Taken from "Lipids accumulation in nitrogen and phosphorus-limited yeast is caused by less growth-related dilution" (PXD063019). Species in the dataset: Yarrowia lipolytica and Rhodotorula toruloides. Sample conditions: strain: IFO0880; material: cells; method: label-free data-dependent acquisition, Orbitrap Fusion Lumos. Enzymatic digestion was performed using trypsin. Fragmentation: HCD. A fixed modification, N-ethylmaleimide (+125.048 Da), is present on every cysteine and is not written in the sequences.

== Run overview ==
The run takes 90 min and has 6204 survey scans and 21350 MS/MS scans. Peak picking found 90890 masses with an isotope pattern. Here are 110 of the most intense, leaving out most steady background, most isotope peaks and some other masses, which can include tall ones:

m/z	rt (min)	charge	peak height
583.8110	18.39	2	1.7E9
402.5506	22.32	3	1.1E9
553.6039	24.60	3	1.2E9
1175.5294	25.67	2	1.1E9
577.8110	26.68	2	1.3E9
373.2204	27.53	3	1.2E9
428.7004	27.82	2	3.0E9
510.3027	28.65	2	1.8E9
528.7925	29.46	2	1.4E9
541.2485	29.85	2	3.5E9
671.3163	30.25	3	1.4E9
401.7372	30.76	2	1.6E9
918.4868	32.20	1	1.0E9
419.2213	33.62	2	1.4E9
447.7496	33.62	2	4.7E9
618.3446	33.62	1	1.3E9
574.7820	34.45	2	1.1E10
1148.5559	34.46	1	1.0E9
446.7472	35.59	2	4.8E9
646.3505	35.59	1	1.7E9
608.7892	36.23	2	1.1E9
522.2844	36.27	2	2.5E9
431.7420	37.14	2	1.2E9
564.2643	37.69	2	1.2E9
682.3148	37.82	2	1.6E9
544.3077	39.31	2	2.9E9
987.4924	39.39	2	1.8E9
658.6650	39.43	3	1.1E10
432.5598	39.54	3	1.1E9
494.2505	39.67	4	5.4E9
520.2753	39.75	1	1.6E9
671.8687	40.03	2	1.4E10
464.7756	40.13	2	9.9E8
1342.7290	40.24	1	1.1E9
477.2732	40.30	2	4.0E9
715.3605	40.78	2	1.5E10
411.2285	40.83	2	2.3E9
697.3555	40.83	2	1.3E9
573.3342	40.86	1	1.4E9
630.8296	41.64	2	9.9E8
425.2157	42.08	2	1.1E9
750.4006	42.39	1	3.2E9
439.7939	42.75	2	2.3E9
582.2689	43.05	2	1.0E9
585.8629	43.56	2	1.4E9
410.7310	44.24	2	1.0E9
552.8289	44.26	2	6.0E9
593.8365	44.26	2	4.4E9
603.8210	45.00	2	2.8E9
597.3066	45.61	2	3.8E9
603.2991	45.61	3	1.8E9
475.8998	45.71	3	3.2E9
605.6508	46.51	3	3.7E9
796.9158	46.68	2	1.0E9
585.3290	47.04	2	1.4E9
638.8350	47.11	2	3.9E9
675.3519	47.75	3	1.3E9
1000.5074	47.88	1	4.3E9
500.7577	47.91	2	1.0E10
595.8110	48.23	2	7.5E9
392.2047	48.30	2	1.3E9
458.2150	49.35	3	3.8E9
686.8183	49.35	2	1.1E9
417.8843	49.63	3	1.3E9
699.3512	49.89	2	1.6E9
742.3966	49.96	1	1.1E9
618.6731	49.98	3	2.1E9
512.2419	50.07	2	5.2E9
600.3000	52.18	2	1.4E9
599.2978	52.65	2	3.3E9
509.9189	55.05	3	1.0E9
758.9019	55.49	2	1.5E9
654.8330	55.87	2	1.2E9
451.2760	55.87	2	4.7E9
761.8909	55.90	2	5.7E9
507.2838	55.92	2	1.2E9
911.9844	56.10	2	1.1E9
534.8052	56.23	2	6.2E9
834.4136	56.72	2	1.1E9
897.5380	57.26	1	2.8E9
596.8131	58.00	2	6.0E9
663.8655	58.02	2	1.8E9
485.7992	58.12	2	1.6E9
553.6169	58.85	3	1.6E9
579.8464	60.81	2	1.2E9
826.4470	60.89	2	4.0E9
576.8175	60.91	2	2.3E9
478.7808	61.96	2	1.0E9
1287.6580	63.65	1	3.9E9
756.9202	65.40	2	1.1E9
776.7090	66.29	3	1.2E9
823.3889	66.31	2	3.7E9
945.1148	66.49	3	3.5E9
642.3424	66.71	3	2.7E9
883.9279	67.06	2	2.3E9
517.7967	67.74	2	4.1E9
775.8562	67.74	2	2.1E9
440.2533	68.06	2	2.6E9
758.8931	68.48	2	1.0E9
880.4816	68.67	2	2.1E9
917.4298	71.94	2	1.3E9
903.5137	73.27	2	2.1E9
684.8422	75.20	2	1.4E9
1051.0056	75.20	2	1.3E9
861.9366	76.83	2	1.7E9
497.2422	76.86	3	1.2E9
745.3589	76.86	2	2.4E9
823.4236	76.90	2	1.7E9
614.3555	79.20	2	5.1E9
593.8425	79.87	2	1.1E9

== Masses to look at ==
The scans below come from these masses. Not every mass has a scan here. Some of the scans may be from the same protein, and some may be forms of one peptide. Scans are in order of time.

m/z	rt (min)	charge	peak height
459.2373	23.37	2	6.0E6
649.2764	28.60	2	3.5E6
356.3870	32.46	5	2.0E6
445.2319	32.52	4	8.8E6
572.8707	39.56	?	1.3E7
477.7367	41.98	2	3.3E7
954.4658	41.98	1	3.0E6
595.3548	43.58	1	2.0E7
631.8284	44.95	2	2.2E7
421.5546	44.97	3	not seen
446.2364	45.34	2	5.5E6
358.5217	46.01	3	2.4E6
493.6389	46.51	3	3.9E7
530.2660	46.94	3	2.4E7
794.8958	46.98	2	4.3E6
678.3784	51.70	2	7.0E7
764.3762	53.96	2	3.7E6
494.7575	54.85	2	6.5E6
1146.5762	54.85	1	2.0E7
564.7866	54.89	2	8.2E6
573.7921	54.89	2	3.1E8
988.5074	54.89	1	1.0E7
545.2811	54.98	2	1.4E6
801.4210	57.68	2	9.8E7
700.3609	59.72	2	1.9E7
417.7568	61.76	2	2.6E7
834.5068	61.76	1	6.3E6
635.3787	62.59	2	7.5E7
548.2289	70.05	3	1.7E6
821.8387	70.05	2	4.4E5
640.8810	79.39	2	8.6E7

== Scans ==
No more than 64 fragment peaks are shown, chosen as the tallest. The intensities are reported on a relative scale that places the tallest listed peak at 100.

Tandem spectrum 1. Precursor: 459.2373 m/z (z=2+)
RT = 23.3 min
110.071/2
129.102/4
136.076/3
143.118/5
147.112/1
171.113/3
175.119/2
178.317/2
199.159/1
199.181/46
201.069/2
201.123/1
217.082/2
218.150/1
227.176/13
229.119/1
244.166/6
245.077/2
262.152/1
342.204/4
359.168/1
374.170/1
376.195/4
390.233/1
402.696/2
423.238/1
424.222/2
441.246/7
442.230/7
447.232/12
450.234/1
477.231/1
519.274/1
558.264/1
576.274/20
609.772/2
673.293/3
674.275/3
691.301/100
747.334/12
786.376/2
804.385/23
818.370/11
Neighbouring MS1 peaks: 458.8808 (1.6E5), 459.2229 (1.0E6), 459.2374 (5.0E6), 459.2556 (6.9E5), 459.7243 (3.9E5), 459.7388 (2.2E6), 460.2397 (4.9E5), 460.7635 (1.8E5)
Leading candidate: LLDEANSR
Posterior probability: 0.99
Protein: Uncharacterized protein (AAT19DRAFT_13996, A0A2T0AAD6)
Labelled peaks:
175.119 y1
199.181 a2
201.123 internal LD-28
217.082 internal DE-28
227.176 b2
229.119 internal LD
245.077 internal DE
262.152 y2
342.204 b3
359.168 y3-17
376.195 y3
402.696 y7^2
447.232 y4
450.234 precursor-18^2
558.264 y5-18
576.274 y5
673.293 y6-18
674.275 y6-17
691.301 y6
786.376 y7-18
804.385 y7

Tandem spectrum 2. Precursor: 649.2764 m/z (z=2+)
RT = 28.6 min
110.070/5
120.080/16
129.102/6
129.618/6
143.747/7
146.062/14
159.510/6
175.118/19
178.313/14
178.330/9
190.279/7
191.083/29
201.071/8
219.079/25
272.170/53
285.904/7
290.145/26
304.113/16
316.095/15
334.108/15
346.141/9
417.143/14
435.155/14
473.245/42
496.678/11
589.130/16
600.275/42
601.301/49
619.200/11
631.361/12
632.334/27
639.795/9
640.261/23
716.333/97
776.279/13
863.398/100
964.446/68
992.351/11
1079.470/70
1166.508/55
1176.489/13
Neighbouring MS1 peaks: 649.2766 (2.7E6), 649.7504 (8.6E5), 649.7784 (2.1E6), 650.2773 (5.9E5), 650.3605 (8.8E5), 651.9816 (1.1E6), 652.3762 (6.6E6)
Leading candidate: MSDTFDQSNPR
Posterior probability: 0.99
Protein: BY PROTMAP: gi|472585002|gb|EMS22577.1| sterol 24-C-methyltransferase [Rhodosporidium toruloides NP11] gi|647400861|emb|CDR46685.1| RHTO0S13e00188g1_1 [Rhodosporidium toruloides] (FGENESH: predicted gene_3.271, A0A0K3C8B6)
Labelled peaks:
120.080 immonium F
175.118 y1
191.083 a2
201.071 b2-18
219.079 b2
272.170 y2
304.113 internal SDT
316.095 b3-18
334.108 b3
417.143 b4-18
435.155 b4
473.245 y4
601.301 y5
640.261 precursor-18^2
716.333 y6
863.398 y7
964.446 y8
1079.470 y9
1166.508 y10

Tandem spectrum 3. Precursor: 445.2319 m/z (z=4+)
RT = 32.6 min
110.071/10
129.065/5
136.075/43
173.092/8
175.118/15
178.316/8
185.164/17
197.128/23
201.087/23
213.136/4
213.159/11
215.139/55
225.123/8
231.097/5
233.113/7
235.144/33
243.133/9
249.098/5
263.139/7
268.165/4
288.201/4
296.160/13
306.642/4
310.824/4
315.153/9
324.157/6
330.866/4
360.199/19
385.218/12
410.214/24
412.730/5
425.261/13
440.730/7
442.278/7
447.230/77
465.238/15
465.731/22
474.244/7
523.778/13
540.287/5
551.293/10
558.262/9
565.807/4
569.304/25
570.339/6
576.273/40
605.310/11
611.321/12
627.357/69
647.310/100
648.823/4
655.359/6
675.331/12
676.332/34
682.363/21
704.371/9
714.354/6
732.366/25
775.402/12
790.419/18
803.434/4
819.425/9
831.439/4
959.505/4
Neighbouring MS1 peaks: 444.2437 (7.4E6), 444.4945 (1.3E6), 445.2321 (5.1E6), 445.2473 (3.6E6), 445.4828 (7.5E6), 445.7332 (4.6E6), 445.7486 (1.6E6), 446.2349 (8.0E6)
Leading candidate: VREPSYVQHAADHLR
Posterior probability: 0.99
Protein: FGENESH: predicted gene_8.483 protein (FGENESH: predicted gene_8.483, A0A0K3CJD2)
Labelled peaks:
110.071 immonium H
136.075 immonium Y
175.118 y1
213.136 y3^2
288.201 y2
385.218 b3
410.214 y7^2
425.261 y3
440.730 precursor-18^4
465.238 y12^3
465.731 y8-17^2
474.244 y8^2
523.778 y9^2
540.287 y4
551.293 b5-18
569.304 b5
605.310 y10^2
611.321 y5
648.823 y11^2
682.363 y6
704.371 a6
714.354 b6-18
732.366 b6
819.425 y7
831.439 b7
959.505 b8

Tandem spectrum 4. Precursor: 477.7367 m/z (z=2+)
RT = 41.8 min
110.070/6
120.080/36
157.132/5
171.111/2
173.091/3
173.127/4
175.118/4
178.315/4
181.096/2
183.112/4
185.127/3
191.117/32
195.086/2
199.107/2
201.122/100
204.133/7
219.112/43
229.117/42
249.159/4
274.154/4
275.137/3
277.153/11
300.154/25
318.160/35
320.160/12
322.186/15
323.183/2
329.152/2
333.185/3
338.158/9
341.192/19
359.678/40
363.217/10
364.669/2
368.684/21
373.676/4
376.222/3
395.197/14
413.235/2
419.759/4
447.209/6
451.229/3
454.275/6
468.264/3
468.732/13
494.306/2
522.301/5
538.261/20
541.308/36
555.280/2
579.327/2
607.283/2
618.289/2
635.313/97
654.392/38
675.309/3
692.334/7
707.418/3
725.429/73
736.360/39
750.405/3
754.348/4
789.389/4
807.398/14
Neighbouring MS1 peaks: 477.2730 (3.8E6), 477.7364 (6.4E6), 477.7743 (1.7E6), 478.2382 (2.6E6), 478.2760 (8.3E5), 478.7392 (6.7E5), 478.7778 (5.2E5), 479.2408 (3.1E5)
Leading candidate: FATPSEFR
Posterior probability: 0.99
Protein: Nucleolar protein 9 (FGENESH: predicted gene_3.44, A0A0K3CAQ7)
Labelled peaks:
120.080 immonium F
171.111 internal TP-28
173.091 internal AT
175.118 y1
181.096 internal TP-18
191.117 a2
199.107 internal TP
219.112 b2
318.160 y5^2
320.160 b3
322.186 y2
359.678 y6-18^2
368.684 y6^2
395.197 y7-18^2
451.229 y3
468.732 precursor-18^2
538.261 y4
618.289 y5-17
635.313 y5
736.360 y6
789.389 y7-18
807.398 y7
Apparently also in the isolation window: DLALSIHGK, charge 2, m/z 477.27; its peaks: y2 204.133, b2 229.117, b3 300.154, y3 341.192, y4 454.275, y5 541.308, y6 654.392, y7 725.429

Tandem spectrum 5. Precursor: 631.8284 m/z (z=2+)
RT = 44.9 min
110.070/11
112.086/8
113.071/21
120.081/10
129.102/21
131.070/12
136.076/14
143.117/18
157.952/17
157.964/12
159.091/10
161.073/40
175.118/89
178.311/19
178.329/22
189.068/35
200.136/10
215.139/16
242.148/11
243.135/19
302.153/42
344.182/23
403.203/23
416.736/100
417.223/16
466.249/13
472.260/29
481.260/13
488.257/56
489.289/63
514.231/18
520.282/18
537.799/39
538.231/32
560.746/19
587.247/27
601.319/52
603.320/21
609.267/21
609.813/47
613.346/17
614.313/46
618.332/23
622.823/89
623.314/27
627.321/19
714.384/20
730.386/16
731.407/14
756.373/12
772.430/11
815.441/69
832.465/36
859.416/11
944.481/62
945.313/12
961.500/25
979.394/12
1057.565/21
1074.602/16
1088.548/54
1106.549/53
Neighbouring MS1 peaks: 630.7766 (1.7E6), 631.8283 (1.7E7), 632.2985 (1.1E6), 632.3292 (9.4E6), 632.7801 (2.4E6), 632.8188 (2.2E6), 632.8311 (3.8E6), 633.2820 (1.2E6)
Leading candidate: GMLETLETGRR
Posterior probability: 0.99
Protein: FGENESH: predicted gene_8.483 protein (FGENESH: predicted gene_8.483, A0A0K3CJD2)
Labelled peaks:
112.086 immonium R-17
161.073 a2
175.118 y1
189.068 b2
215.139 internal TL
243.135 internal LE
302.153 b3
344.182 internal LET
416.736 y7^2
472.260 y4-17
481.260 y8^2
489.289 y4
514.231 b5-18
537.799 y9^2
603.320 y10^2
618.332 y5
622.823 precursor-18^2
623.314 precursor-17^2
627.321 b6-18
714.384 y6-17
731.407 y6
756.373 b7-18
815.441 y7-17
832.465 y7
944.481 y8-17
961.500 y8
1057.565 y9-17
1074.602 y9
1088.548 b10

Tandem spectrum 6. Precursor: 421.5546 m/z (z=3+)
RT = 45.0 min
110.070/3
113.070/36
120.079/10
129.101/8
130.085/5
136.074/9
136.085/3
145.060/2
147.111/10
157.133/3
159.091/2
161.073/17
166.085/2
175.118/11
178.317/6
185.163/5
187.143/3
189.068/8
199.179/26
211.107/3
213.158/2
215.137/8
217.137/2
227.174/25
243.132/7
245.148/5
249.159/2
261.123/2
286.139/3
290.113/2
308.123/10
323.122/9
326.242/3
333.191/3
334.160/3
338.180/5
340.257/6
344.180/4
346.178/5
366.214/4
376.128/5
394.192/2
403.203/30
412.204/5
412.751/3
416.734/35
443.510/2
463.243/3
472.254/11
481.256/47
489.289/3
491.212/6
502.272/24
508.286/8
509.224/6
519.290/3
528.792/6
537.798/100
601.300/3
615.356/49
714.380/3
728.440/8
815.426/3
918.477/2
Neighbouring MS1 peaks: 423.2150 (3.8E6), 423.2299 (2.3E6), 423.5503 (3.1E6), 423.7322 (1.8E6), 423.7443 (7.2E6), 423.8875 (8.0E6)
Same neutral mass as scan 5, at another charge and at about the same time. Shared peaks include scan 5's b2, y1, y4, y7^2, y8^2 and y9^2.
Leading candidate: GMLETLETGRR
Posterior probability: 0.99
Protein: FGENESH: predicted gene_8.483 protein (FGENESH: predicted gene_8.483, A0A0K3CJD2)
Labelled peaks:
161.073 a2
175.118 y1
189.068 b2
245.148 y4^2
344.180 internal LET
366.214 y6^2
416.734 y7^2
481.256 y8^2
489.289 y4
528.792 y9-18^2
537.798 y9^2
601.300 y5-17

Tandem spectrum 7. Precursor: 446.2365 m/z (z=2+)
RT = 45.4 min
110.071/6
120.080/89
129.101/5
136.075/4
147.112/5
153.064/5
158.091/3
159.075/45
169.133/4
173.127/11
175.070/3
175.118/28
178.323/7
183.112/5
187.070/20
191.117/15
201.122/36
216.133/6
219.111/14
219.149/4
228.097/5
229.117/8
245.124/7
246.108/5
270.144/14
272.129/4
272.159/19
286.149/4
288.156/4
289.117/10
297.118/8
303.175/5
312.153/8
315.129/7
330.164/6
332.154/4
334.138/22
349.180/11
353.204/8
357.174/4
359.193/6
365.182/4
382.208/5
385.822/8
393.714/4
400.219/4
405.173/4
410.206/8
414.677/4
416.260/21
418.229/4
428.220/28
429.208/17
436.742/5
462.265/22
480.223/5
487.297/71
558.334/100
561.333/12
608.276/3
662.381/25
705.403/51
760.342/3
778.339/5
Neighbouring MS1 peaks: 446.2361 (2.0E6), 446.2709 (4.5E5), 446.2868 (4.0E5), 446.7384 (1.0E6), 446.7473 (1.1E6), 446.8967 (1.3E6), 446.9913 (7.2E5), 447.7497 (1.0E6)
Leading candidate: DAFAALQR
Posterior probability: 0.99
Protein: Uncharacterized protein (AAT19DRAFT_13996, A0A2T0AAD6)
Labelled peaks:
120.080 immonium F
158.091 y1-17
159.075 a2
175.118 y1
187.070 b2
191.117 internal AF-28
219.111 internal AF
286.149 y2-17
303.175 y2
334.138 b3
353.204 y6^2
405.173 b4
416.260 y3
487.297 y4
558.334 y5
705.403 y6

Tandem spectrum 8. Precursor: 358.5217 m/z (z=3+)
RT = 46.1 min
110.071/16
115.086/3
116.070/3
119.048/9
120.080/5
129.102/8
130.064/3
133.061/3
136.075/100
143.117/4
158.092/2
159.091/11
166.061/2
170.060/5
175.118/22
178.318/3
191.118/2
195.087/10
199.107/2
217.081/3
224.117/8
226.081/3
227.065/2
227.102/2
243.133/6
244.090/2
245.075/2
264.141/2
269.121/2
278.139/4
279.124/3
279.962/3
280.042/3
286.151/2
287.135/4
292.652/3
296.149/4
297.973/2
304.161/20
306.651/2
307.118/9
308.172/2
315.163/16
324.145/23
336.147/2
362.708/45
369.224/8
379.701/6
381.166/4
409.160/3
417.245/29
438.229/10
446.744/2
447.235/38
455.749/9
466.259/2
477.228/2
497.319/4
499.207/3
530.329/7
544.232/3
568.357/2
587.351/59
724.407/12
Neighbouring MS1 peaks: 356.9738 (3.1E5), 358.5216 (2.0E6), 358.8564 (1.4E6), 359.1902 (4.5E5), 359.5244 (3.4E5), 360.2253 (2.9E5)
Leading candidate: YWHGLLER
Posterior probability: 0.99
Protein: Putative ubiquitin-protein ligase (FGENESH: predicted gene_2.282, A0A0K3C9C9)
Labelled peaks:
110.071 immonium H
136.075 immonium Y
158.092 y1-17
159.091 immonium W
175.118 y1
195.087 internal HG
243.133 internal LE
286.151 y2-18
287.135 y2-17
296.149 internal WH-28
304.161 y2
308.172 internal HGL
324.145 internal WH
362.708 y6^2
381.166 internal WHG
417.245 y3
446.744 y7-18^2
447.235 y7-17^2
455.749 y7^2
530.329 y4
544.232 b4
587.351 y5
724.407 y6

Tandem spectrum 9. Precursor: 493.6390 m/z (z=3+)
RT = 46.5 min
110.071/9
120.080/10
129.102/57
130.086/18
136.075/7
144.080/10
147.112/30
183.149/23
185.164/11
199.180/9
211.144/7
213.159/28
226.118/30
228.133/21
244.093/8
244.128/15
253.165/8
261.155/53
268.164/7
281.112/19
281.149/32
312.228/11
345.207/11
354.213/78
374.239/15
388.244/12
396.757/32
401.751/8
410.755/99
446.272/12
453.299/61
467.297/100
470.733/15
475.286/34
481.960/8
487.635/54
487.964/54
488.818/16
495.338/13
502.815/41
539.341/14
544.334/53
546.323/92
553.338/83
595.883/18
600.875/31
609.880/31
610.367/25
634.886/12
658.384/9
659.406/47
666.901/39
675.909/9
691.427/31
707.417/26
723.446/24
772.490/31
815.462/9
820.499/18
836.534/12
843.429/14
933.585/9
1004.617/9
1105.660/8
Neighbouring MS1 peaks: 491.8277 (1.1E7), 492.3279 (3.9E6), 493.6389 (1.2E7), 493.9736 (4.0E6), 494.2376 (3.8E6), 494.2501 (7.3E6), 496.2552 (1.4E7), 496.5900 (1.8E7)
Leading candidate: PLRKPDLLATINK
Posterior probability: 0.99
Protein: histidine kinase (FGENESH: predicted gene_12.203, A0A0K3CNB3)
Labelled peaks:
129.102 y1-18
130.086 y1-17
147.112 y1
183.149 a2
211.144 b2
228.133 internal IN
244.128 y2-17
261.155 y2
345.207 b6-18^2
354.213 b6^2
374.239 y3
401.751 b7-18^2
410.755 b7^2
467.297 b8^2
475.286 y4
487.635 precursor-18^3
487.964 precursor-17^3
495.338 b4
502.815 b9^2
544.334 b10-18^2
546.323 y5
553.338 b10^2
600.875 b11-18^2
609.880 b11^2
634.886 y11^2
658.384 b12-17^2
659.406 y6
666.901 b12^2
691.427 y12^2
707.417 b6
772.490 y7
820.499 b7
933.585 b8
1004.617 b9
1105.660 b10

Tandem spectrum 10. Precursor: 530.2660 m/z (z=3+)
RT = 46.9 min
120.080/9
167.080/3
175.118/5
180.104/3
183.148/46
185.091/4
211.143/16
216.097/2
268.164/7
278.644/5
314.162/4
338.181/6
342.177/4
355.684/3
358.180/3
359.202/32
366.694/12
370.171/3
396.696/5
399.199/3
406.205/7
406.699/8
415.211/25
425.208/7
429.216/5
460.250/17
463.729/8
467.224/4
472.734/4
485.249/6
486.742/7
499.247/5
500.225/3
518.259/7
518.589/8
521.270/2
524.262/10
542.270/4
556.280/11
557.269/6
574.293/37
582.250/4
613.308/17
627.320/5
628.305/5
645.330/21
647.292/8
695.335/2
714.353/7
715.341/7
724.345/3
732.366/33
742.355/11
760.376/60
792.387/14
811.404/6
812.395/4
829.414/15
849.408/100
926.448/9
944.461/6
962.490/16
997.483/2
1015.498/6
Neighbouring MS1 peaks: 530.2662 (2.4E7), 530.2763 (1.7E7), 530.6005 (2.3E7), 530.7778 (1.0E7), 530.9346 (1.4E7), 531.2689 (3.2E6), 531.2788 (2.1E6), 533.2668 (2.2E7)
Leading candidate: LGSHFAFPSANTPSR
Posterior probability: 0.99
Protein: FGENESH: predicted gene_8.483 protein (FGENESH: predicted gene_8.483, A0A0K3CJD2)
Labelled peaks:
120.080 immonium F
167.080 internal PS-18
175.118 y1
180.104 y3^2
185.091 internal PS
216.097 internal NT
278.644 y5-18^2
314.162 y6-18^2
342.177 y3-17
359.202 y3
370.171 internal PSAN
406.205 y8-18^2
406.699 y8-17^2
415.211 y8^2
429.216 b8^2
460.250 y4
463.729 b9-18^2
472.734 b9^2
499.247 b10-18^2
524.262 y10^2
542.270 b5
556.280 y5-18
557.269 y5-17
574.293 y5
613.308 b6
627.320 y6-18
628.305 y6-17
645.330 y6
714.353 y7-18
715.341 y7-17
732.366 y7
760.376 b7
811.404 y8-18
812.395 y8-17
829.414 y8
926.448 b9-18
944.461 b9
997.483 b10-18
1015.498 b10

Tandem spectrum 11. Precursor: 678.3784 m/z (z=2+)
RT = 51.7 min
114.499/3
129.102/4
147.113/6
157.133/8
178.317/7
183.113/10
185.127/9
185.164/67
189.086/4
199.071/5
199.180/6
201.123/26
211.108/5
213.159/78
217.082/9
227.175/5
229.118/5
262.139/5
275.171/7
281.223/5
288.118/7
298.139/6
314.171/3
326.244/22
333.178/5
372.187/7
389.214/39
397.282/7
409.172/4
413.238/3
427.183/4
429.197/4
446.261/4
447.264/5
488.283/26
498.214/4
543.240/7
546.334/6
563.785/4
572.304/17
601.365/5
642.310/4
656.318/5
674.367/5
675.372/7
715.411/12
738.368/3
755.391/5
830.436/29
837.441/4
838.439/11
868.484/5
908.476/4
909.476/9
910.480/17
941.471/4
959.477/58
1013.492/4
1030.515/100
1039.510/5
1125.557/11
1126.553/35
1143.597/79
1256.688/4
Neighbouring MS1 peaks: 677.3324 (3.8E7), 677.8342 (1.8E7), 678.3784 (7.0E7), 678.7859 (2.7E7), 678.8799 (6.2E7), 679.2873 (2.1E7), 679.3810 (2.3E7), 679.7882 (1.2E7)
Leading candidate: VLLAEDNIVNQK
Posterior probability: 0.99
Protein: histidine kinase (FGENESH: predicted gene_12.203, A0A0K3CNB3)
Labelled peaks:
129.102 y1-18
147.113 y1
157.133 internal LA-28
185.127 internal LA
185.164 a2
199.180 internal LL-28
213.159 b2
227.175 internal LL
275.171 y2
314.171 internal LAE
326.244 b3
372.187 y3-17
389.214 y3
397.282 b4
429.197 internal LAED
488.283 y4
563.785 y10-17^2
572.304 y10^2
601.365 y5
715.411 y6
738.368 b7-17
755.391 b7
830.436 y7
868.484 b8
941.471 y8-18
959.477 y8
1013.492 y9-17
1030.515 y9
1143.597 y10
1256.688 y11
Apparently also in the isolation window: EVSEAYEVLADK, charge 2, m/z 676.83; its peaks: b2 229.118, y2 262.139, y3 333.178, y4 446.261, y6 674.367, y8 908.476

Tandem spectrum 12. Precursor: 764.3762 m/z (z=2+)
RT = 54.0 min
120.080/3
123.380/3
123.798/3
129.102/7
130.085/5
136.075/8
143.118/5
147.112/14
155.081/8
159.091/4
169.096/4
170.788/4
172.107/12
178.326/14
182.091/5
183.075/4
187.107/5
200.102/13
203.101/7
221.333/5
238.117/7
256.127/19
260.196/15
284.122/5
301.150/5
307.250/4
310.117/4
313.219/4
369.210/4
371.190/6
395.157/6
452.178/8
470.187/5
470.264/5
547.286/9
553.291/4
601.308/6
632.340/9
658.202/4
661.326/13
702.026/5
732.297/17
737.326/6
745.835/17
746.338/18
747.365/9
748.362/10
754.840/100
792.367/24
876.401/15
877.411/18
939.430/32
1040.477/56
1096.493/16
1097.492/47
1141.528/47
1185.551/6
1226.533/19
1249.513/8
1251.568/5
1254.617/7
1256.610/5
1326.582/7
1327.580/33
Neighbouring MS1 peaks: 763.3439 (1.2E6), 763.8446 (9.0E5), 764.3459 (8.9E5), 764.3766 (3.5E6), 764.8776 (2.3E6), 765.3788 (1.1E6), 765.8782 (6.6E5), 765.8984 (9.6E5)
Leading candidate: VSSLTTFMNSGGQAK
Posterior probability: 0.99
Protein: FGENESH: predicted gene_8.483 protein (FGENESH: predicted gene_8.483, A0A0K3CJD2)
Labelled peaks:
120.080 immonium F
129.102 y1-18
130.085 y1-17
147.112 y1
169.096 b2-18
187.107 b2
256.127 b3-18
369.210 b4-18
470.264 b5-18
547.286 y6
661.326 y7
792.367 y8
939.430 y9
1040.477 y10
1141.528 y11
1254.617 y12

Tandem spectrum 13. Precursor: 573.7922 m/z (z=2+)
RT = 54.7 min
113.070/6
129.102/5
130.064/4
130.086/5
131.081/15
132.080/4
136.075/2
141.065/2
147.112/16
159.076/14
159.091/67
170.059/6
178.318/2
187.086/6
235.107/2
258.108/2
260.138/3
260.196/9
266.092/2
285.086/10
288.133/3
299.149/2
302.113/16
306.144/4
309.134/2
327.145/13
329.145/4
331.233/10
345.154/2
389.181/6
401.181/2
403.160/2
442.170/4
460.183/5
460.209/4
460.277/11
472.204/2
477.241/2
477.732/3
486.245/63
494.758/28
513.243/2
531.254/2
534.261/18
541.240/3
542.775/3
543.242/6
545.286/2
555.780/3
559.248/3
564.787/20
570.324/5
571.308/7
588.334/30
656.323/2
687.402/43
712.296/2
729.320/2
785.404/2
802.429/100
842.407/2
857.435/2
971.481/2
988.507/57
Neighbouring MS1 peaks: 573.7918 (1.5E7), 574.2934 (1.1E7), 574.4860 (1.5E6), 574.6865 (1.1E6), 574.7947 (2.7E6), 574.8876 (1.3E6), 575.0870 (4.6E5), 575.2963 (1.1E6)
Leading candidate: GTWDVQEALK
Posterior probability: 0.99
Protein: BY PROTMAP: gi|472585002|gb|EMS22577.1| sterol 24-C-methyltransferase [Rhodosporidium toruloides NP11] gi|647400861|emb|CDR46685.1| RHTO0S13e00188g1_1 [Rhodosporidium toruloides] (FGENESH: predicted gene_3.271, A0A0K3C8B6)
Labelled peaks:
129.102 y1-18
130.086 y1-17
131.081 a2
141.065 b2-18
147.112 y1
159.076 b2
159.091 immonium W
258.108 internal QE
260.138 internal TW-28
260.196 y2
288.133 internal TW
302.113 internal WD
327.145 b3-18
329.145 internal QEA
331.233 y3
345.154 b3
401.181 internal WDV
403.160 internal TWD
442.170 b4-18
460.183 b4
460.277 y4
472.204 internal DVQE
486.245 y8-17^2
494.758 y8^2
531.254 a5
541.240 b5-18
545.286 y9^2
559.248 b5
564.787 precursor-18^2
570.324 y5-18
571.308 y5-17
588.334 y5
687.402 y6
785.404 y7-17
802.429 y7
971.481 y8-17
988.507 y8

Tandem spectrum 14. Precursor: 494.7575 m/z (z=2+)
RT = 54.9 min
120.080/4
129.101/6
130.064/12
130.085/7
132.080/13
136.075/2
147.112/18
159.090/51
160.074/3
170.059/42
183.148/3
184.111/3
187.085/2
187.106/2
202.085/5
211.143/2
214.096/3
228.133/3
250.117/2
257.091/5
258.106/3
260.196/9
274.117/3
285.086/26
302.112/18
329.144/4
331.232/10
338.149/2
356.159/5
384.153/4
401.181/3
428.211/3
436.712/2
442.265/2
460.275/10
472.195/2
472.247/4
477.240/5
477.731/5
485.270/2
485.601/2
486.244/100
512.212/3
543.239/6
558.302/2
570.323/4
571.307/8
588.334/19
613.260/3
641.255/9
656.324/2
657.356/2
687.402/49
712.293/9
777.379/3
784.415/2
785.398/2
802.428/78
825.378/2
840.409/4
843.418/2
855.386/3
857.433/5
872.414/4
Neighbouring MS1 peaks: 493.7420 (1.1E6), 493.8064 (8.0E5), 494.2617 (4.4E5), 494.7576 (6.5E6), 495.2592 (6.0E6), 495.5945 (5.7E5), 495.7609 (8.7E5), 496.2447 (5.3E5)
Relative to scan 13, the neutral mass is about 158.07 Da lighter. Shared peaks include scan 13's y1, y2, y3, y4, y5, y6 and y7. Moved by the same mass: that scan's b4 to 302.112 (b2 here), b5 to 401.181 (b3 here).
Leading candidate: WDVQEALK
Posterior probability: 0.99
Protein: BY PROTMAP: gi|472585002|gb|EMS22577.1| sterol 24-C-methyltransferase [Rhodosporidium toruloides NP11] gi|647400861|emb|CDR46685.1| RHTO0S13e00188g1_1 [Rhodosporidium toruloides] (FGENESH: predicted gene_3.271, A0A0K3C8B6)
Labelled peaks:
129.101 y1-18
130.085 y1-17
147.112 y1
159.090 immonium W
228.133 internal VQ
258.106 internal QE
260.196 y2
274.117 a2
302.112 b2
329.144 internal QEA
331.232 y3
401.181 b3
428.211 internal VQEA
442.265 y4-18
460.275 y4
486.244 precursor-17^2
512.212 b4-17
570.323 y5-18
571.307 y5-17
588.334 y5
641.255 b5-17
687.402 y6
712.293 b6-17
784.415 y7-18
785.398 y7-17
802.428 y7
825.378 b7-17

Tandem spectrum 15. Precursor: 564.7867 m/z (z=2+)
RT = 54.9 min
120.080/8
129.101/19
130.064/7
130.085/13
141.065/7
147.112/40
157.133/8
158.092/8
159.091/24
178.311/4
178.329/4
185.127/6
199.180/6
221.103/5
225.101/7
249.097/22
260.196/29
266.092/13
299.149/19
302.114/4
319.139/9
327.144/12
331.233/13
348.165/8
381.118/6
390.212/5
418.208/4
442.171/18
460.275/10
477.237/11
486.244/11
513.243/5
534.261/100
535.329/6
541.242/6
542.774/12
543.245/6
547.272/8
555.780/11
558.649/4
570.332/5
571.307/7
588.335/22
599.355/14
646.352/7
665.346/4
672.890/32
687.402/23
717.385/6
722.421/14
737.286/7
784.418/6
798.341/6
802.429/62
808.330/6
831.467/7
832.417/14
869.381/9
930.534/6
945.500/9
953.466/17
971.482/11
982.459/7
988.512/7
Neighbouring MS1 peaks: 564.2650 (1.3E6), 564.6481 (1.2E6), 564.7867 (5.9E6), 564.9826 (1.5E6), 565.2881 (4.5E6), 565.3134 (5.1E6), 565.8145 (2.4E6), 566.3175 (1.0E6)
Compared with scan 13, this peptide measures about 18.01 Da lighter. The peaks in common include scan 13's y1, y2, y3, y4, y5, y6, y7 and y8. Shifted by that mass: that scan's b2 to 141.065, b3 to 327.144, b4 to 442.171, b5 to 541.242.
Leading candidate: GT[-18.0106]WDVQEALK
Posterior probability: 0.85
Protein: BY PROTMAP: gi|472585002|gb|EMS22577.1| sterol 24-C-methyltransferase [Rhodosporidium toruloides NP11] gi|647400861|emb|CDR46685.1| RHTO0S13e00188g1_1 [Rhodosporidium toruloides] (FGENESH: predicted gene_3.271, A0A0K3C8B6)
Labelled peaks:
129.101 y1-18
130.085 y1-17
141.065 b2
147.112 y1
157.133 internal AL-28
159.091 immonium W
185.127 internal AL
260.196 y2
299.149 a3
302.114 internal WD
327.144 b3
331.233 y3
442.171 b4
460.275 y4
486.244 y8-17^2
513.243 a5
541.242 b5
555.780 precursor-18^2
571.307 y5-17
588.335 y5
687.402 y6
784.418 y7-18
798.341 b7
802.429 y7
869.381 b8
971.482 y8-17
982.459 b9
988.512 y8

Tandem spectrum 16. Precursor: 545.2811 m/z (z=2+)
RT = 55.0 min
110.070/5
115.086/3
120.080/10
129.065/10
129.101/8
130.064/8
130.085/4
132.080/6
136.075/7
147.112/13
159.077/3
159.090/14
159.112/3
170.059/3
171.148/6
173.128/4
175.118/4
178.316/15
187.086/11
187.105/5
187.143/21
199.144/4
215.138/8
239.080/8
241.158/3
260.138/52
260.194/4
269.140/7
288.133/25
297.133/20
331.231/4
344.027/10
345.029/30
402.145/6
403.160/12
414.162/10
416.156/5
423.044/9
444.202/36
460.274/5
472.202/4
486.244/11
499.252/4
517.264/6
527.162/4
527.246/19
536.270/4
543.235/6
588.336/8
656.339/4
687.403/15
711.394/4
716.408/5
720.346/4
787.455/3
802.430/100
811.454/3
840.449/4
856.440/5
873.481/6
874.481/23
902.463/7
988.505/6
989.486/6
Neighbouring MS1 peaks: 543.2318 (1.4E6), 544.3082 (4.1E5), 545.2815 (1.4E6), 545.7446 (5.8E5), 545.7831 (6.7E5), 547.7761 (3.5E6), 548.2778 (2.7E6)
Against scan 13, this peptide measures about 57.02 Da lighter. Shared peaks include scan 13's y1, y2, y3, y4, y5, y6, y7 and y8. Shifted by that mass: that scan's b3 to 288.133 (b2 here), b4 to 403.160 (b3 here).
Leading candidate: TWDVQEALK
Posterior probability: 0.99
Protein: BY PROTMAP: gi|472585002|gb|EMS22577.1| sterol 24-C-methyltransferase [Rhodosporidium toruloides NP11] gi|647400861|emb|CDR46685.1| RHTO0S13e00188g1_1 [Rhodosporidium toruloides] (FGENESH: predicted gene_3.271, A0A0K3C8B6)
Labelled peaks:
129.101 y1-18
130.085 y1-17
147.112 y1
159.090 immonium W
260.138 a2
260.194 y2
288.133 b2
331.231 y3
403.160 b3
460.274 y4
472.202 internal DVQE
486.244 y8-17^2
536.270 precursor-18^2
588.336 y5
687.403 y6
802.430 y7
988.505 y8

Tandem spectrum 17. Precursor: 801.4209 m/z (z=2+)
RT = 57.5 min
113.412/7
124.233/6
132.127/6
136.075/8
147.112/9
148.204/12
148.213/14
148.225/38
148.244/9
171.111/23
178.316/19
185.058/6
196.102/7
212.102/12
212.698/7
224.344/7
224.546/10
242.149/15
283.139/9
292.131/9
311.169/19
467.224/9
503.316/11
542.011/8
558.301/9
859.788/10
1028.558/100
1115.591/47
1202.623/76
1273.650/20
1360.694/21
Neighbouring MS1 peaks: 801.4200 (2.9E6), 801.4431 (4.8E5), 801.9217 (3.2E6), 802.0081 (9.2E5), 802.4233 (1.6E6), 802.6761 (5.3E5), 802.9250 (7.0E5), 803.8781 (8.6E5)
Leading candidate: VAASASSPEDLAAATLK
Posterior probability: 0.99
Protein: J domain-containing protein (AAT19DRAFT_15526, A0A2T0A7I9)
Labelled peaks:
147.112 y1
171.111 b2
242.149 b3
311.169 b4-18
503.316 y5
558.301 y11^2
1028.558 y10
1115.591 y11
1202.623 y12
1273.650 y13
1360.694 y14

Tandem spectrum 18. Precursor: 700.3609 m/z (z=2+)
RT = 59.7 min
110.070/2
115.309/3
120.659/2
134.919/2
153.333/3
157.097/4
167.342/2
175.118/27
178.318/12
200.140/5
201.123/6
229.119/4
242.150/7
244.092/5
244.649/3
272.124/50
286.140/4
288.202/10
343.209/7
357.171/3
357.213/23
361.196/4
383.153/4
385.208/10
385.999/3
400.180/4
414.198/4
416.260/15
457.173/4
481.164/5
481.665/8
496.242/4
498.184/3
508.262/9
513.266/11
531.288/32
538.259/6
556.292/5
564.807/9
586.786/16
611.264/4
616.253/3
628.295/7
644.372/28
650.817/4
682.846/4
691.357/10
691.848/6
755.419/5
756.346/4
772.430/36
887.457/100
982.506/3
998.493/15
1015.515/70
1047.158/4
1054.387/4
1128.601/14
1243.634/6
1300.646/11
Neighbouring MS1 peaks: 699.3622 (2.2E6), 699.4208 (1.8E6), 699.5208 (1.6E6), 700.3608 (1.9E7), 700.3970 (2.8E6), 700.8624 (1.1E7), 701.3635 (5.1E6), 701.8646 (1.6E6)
Leading candidate: VGDLQDQLDQLR
Posterior probability: 0.99
Protein: Uncharacterized protein (AAT19DRAFT_13996, A0A2T0AAD6)
Labelled peaks:
157.097 b2
175.118 y1
201.123 internal DL-28
229.119 internal DL
242.150 internal LQ
244.092 internal QD
272.124 b3
286.140 internal GDL
288.202 y2
357.213 a4
385.208 b4
414.198 internal GDLQ
416.260 y3
496.242 b5-17
508.262 y8^2
513.266 b5
531.288 y4
556.292 y9-17^2
564.807 y9^2
611.264 b6-17
628.295 b6
644.372 y5
691.357 precursor-18^2
691.848 precursor-17^2
756.346 b7
772.430 y6
887.457 y7
998.493 y8-17
1015.515 y8
1128.601 y9
1243.634 y10
1300.646 y11

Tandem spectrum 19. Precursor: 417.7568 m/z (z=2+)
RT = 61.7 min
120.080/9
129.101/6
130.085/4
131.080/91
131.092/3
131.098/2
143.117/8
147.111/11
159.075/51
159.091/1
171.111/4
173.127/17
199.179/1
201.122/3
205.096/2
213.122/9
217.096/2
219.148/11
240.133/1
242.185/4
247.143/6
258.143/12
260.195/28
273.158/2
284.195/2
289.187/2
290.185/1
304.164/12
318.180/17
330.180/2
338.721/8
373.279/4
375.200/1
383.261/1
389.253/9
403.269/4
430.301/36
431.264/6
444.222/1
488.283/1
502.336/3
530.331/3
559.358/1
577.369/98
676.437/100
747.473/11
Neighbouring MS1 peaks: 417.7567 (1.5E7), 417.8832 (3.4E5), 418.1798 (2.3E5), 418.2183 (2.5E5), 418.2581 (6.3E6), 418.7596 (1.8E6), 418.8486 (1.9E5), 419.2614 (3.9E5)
Leading candidate: SAVFGILK
Posterior probability: 0.99
Protein: histidine kinase (FGENESH: predicted gene_12.203, A0A0K3CNB3)
Labelled peaks:
120.080 immonium F
129.101 y1-18
130.085 y1-17
131.080 a2
143.117 internal AV-28
147.111 y1
159.075 b2
171.111 internal AV
205.096 internal FG
219.148 internal VF-28
240.133 b3-18
242.185 y2-18
247.143 internal VF
258.143 b3
260.195 y2
284.195 internal GIL
289.187 y5^2
304.164 internal VFG
318.180 internal AVF
338.721 y6^2
373.279 y3
375.200 internal AVFG
430.301 y4
431.264 internal FGIL
444.222 b5-18
577.369 y5
676.437 y6
747.473 y7

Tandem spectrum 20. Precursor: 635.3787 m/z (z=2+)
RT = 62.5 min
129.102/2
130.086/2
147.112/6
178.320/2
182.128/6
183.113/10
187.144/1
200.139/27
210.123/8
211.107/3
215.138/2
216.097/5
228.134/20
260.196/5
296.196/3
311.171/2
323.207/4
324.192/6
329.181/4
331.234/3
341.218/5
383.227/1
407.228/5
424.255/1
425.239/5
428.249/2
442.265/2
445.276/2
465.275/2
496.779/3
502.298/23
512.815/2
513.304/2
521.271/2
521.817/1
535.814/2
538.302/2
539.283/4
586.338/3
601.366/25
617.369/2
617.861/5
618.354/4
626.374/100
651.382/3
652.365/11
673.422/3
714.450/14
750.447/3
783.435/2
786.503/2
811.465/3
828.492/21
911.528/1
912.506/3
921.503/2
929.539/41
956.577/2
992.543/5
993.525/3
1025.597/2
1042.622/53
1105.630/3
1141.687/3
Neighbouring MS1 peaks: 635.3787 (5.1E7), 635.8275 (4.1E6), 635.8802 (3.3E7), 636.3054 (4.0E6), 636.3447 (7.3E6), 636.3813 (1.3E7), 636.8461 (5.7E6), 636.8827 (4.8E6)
Leading candidate: QVITNLVGNAIK
Posterior probability: 0.99
Protein: histidine kinase (FGENESH: predicted gene_12.203, A0A0K3CNB3)
Labelled peaks:
129.102 y1-18
130.086 y1-17
147.112 y1
187.144 internal IT-28
200.139 a2
210.123 b2-18
211.107 b2-17
215.138 internal IT
216.097 internal TN
228.134 b2
260.196 y2
311.171 internal ITN-18
323.207 b3-18
324.192 b3-17
329.181 internal ITN
331.234 y3
341.218 b3
424.255 b4-18
425.239 b4-17
428.249 y4-17
442.265 b4
445.276 y4
465.275 y9^2
502.298 y5
512.815 y10-18^2
513.304 y10-17^2
521.817 y10^2
538.302 b5-18
539.283 b5-17
601.366 y6
626.374 precursor-18^2
651.382 b6-18
652.365 b6-17
714.450 y7
750.447 b7-18
811.465 y8-17
828.492 y8
911.528 y9-18
912.506 y9-17
929.539 y9
992.543 b10-18
993.525 b10-17
1025.597 y10-17
1042.622 y10
1105.630 b11-18
1141.687 y11

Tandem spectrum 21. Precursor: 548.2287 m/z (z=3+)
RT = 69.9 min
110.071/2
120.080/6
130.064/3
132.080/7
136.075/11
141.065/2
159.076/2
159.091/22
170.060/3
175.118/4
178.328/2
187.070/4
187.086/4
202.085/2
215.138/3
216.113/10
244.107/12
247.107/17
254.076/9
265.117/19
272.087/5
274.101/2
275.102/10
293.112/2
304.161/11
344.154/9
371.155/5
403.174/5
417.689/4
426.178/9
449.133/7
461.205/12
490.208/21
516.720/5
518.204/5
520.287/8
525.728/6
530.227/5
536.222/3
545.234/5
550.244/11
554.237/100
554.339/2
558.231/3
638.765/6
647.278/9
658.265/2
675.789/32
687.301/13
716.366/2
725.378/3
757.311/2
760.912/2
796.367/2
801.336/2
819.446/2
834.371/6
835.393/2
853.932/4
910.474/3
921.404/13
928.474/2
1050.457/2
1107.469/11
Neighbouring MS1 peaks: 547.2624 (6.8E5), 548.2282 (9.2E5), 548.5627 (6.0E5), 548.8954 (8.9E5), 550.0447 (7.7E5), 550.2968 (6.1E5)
Leading candidate: EYGWGESFHFCR
Posterior probability: 0.99
Protein: BY PROTMAP: gi|472585002|gb|EMS22577.1| sterol 24-C-methyltransferase [Rhodosporidium toruloides NP11] gi|647400861|emb|CDR46685.1| RHTO0S13e00188g1_1 [Rhodosporidium toruloides] (FGENESH: predicted gene_3.271, A0A0K3C8B6)
Labelled peaks:
110.071 immonium H
120.080 immonium F
136.075 immonium Y
159.076 internal GE-28
159.091 immonium W
175.118 y1
187.070 internal GE
216.113 internal GW-28
244.107 internal GW
265.117 a2
274.101 internal GES
275.102 b2-18
293.112 b2
344.154 y4^2
403.174 y2
417.689 y5^2
461.205 y6^2
516.720 y7-18^2
518.204 b4-18
525.728 y7^2
545.234 y8-18^2
550.244 y3
554.237 y8^2
638.765 y9-17^2
647.278 y9^2
675.789 y10^2
687.301 y4
757.311 y11^2
834.371 y5
921.404 y6
1050.457 y7
1107.469 y8

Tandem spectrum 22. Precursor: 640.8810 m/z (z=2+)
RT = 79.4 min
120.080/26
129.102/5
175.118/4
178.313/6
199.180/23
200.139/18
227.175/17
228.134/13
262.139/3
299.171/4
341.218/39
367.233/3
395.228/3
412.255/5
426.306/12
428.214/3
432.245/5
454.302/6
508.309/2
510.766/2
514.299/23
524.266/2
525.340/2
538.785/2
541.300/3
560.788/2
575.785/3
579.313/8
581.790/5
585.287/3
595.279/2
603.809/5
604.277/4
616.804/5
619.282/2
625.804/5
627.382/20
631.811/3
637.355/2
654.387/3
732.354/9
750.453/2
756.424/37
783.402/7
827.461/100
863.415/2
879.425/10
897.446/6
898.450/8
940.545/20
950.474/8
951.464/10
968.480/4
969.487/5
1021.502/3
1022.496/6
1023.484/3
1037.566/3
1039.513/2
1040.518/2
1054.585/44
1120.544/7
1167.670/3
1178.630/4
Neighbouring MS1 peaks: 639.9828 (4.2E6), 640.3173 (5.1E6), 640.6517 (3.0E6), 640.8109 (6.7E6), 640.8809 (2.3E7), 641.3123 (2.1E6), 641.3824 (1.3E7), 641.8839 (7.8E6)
Leading candidate: LLNIAELPLER
Posterior probability: 0.99
Protein: FGENESH: predicted gene_8.483 protein (FGENESH: predicted gene_8.483, A0A0K3CJD2)
Labelled peaks:
175.118 y1
199.180 a2
200.139 internal LN-28
227.175 b2
228.134 internal LN
299.171 internal NIA
341.218 b3
412.255 internal LNIA
426.306 a4
428.214 internal NIAE
454.302 b4
508.309 b5-17
514.299 y4
525.340 b5
627.382 y5
637.355 b6-17
654.387 b6
756.424 y6
827.461 y7
940.545 y8
1037.566 y9-17
1054.585 y9
1167.670 y10
Apparently also in the isolation window: KPTEEFFAANGFFGLDK, charge 3, m/z 639.98; its peaks: y2 262.139, y4 432.245, y5 579.313, b5 585.287, b6 732.354, y7 783.402, b7 879.425, y8 897.446, y9 968.480, b9 1021.502, y10 1039.513

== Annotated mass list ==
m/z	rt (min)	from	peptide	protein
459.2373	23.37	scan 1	LLDEANSR	Uncharacterized protein (A0A2T0AAD6)
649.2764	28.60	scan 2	MSDTFDQSNPR	BY PROTMAP: gi|472585002|gb|EMS22577.1| sterol 24-C-methyltransferase [Rhodosporidium toruloides NP11] gi|647400861|emb|CDR46685.1| RHTO0S13e00188g1_1 [Rhodosporidium toruloides] (A0A0K3C8B6)
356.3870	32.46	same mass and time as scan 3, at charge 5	VREPSYVQHAADHLR	FGENESH: predicted gene_8.483 protein (A0A0K3CJD2)
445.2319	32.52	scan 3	VREPSYVQHAADHLR	FGENESH: predicted gene_8.483 protein (A0A0K3CJD2)
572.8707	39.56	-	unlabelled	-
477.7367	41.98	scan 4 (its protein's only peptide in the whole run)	FATPSEFR	Nucleolar protein 9 (A0A0K3CAQ7) (rests on one peptide)
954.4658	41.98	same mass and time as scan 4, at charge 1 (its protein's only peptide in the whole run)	FATPSEFR	Nucleolar protein 9 (A0A0K3CAQ7) (rests on one peptide)
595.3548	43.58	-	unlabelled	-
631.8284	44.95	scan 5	GMLETLETGRR	FGENESH: predicted gene_8.483 protein (A0A0K3CJD2)
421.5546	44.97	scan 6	GMLETLETGRR	FGENESH: predicted gene_8.483 protein (A0A0K3CJD2)
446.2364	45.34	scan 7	DAFAALQR	Uncharacterized protein (A0A2T0AAD6)
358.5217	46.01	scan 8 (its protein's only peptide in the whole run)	YWHGLLER	Putative ubiquitin-protein ligase (A0A0K3C9C9) (rests on one peptide)
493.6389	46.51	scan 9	PLRKPDLLATINK	histidine kinase (A0A0K3CNB3)
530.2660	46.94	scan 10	LGSHFAFPSANTPSR	FGENESH: predicted gene_8.483 protein (A0A0K3CJD2)
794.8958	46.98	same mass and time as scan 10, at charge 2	LGSHFAFPSANTPSR	FGENESH: predicted gene_8.483 protein (A0A0K3CJD2)
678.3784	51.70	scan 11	VLLAEDNIVNQK	histidine kinase (A0A0K3CNB3)
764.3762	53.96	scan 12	VSSLTTFMNSGGQAK	FGENESH: predicted gene_8.483 protein (A0A0K3CJD2)
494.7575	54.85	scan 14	WDVQEALK	BY PROTMAP: gi|472585002|gb|EMS22577.1| sterol 24-C-methyltransferase [Rhodosporidium toruloides NP11] gi|647400861|emb|CDR46685.1| RHTO0S13e00188g1_1 [Rhodosporidium toruloides] (A0A0K3C8B6)
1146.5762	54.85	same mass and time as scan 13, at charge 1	GTWDVQEALK	BY PROTMAP: gi|472585002|gb|EMS22577.1| sterol 24-C-methyltransferase [Rhodosporidium toruloides NP11] gi|647400861|emb|CDR46685.1| RHTO0S13e00188g1_1 [Rhodosporidium toruloides] (A0A0K3C8B6)
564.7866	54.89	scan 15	GT[-18.0106]WDVQEALK	BY PROTMAP: gi|472585002|gb|EMS22577.1| sterol 24-C-methyltransferase [Rhodosporidium toruloides NP11] gi|647400861|emb|CDR46685.1| RHTO0S13e00188g1_1 [Rhodosporidium toruloides] (A0A0K3C8B6)
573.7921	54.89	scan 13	GTWDVQEALK	BY PROTMAP: gi|472585002|gb|EMS22577.1| sterol 24-C-methyltransferase [Rhodosporidium toruloides NP11] gi|647400861|emb|CDR46685.1| RHTO0S13e00188g1_1 [Rhodosporidium toruloides] (A0A0K3C8B6)
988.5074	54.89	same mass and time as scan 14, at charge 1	WDVQEALK	BY PROTMAP: gi|472585002|gb|EMS22577.1| sterol 24-C-methyltransferase [Rhodosporidium toruloides NP11] gi|647400861|emb|CDR46685.1| RHTO0S13e00188g1_1 [Rhodosporidium toruloides] (A0A0K3C8B6)
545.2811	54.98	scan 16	TWDVQEALK	BY PROTMAP: gi|472585002|gb|EMS22577.1| sterol 24-C-methyltransferase [Rhodosporidium toruloides NP11] gi|647400861|emb|CDR46685.1| RHTO0S13e00188g1_1 [Rhodosporidium toruloides] (A0A0K3C8B6)
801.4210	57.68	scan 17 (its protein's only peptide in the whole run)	VAASASSPEDLAAATLK	J domain-containing protein (A0A2T0A7I9) (rests on one peptide)
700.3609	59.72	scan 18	VGDLQDQLDQLR	Uncharacterized protein (A0A2T0AAD6)
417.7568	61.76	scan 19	SAVFGILK	histidine kinase (A0A0K3CNB3)
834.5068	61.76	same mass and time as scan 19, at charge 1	SAVFGILK	histidine kinase (A0A0K3CNB3)
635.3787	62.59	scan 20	QVITNLVGNAIK	histidine kinase (A0A0K3CNB3)
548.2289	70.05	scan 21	EYGWGESFHFCR	BY PROTMAP: gi|472585002|gb|EMS22577.1| sterol 24-C-methyltransferase [Rhodosporidium toruloides NP11] gi|647400861|emb|CDR46685.1| RHTO0S13e00188g1_1 [Rhodosporidium toruloides] (A0A0K3C8B6)
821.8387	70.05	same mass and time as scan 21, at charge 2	EYGWGESFHFCR	BY PROTMAP: gi|472585002|gb|EMS22577.1| sterol 24-C-methyltransferase [Rhodosporidium toruloides NP11] gi|647400861|emb|CDR46685.1| RHTO0S13e00188g1_1 [Rhodosporidium toruloides] (A0A0K3C8B6)
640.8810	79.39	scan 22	LLNIAELPLER	FGENESH: predicted gene_8.483 protein (A0A0K3CJD2)

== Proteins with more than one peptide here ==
- Scans 1, 7 and 18: 3 peptides of Uncharacterized protein (AAT19DRAFT_13996, A0A2T0AAD6). These scans cover residues 792-799, 812-819 and 1140-1151 of its 1822 residues.
- Scans 2, 13, 14, 15, 16 and 21: 5 peptides of BY PROTMAP: gi|472585002|gb|EMS22577.1| sterol 24-C-methyltransferase [Rhodosporidium toruloides NP11] gi|647400861|emb|CDR46685.1| RHTO0S13e00188g1_1 [Rhodosporidium toruloides] (FGENESH: predicted gene_3.271, A0A0K3C8B6). These scans cover residues 67-78, 214-224 and 320-329 of its 358 residues.
- Scans 3, 5, 6, 10, 12 and 22: 5 peptides of FGENESH: predicted gene_8.483 protein (FGENESH: predicted gene_8.483, A0A0K3CJD2). These scans cover residues 120-134, 263-277, 404-414, 465-475 and 661-675 of its 747 residues.
- Scans 9, 11, 19 and 20: 4 peptides of histidine kinase (FGENESH: predicted gene_12.203, A0A0K3CNB3). These scans cover residues 865-872, 906-917, 1165-1176 and 1269-1281 of its 1301 residues.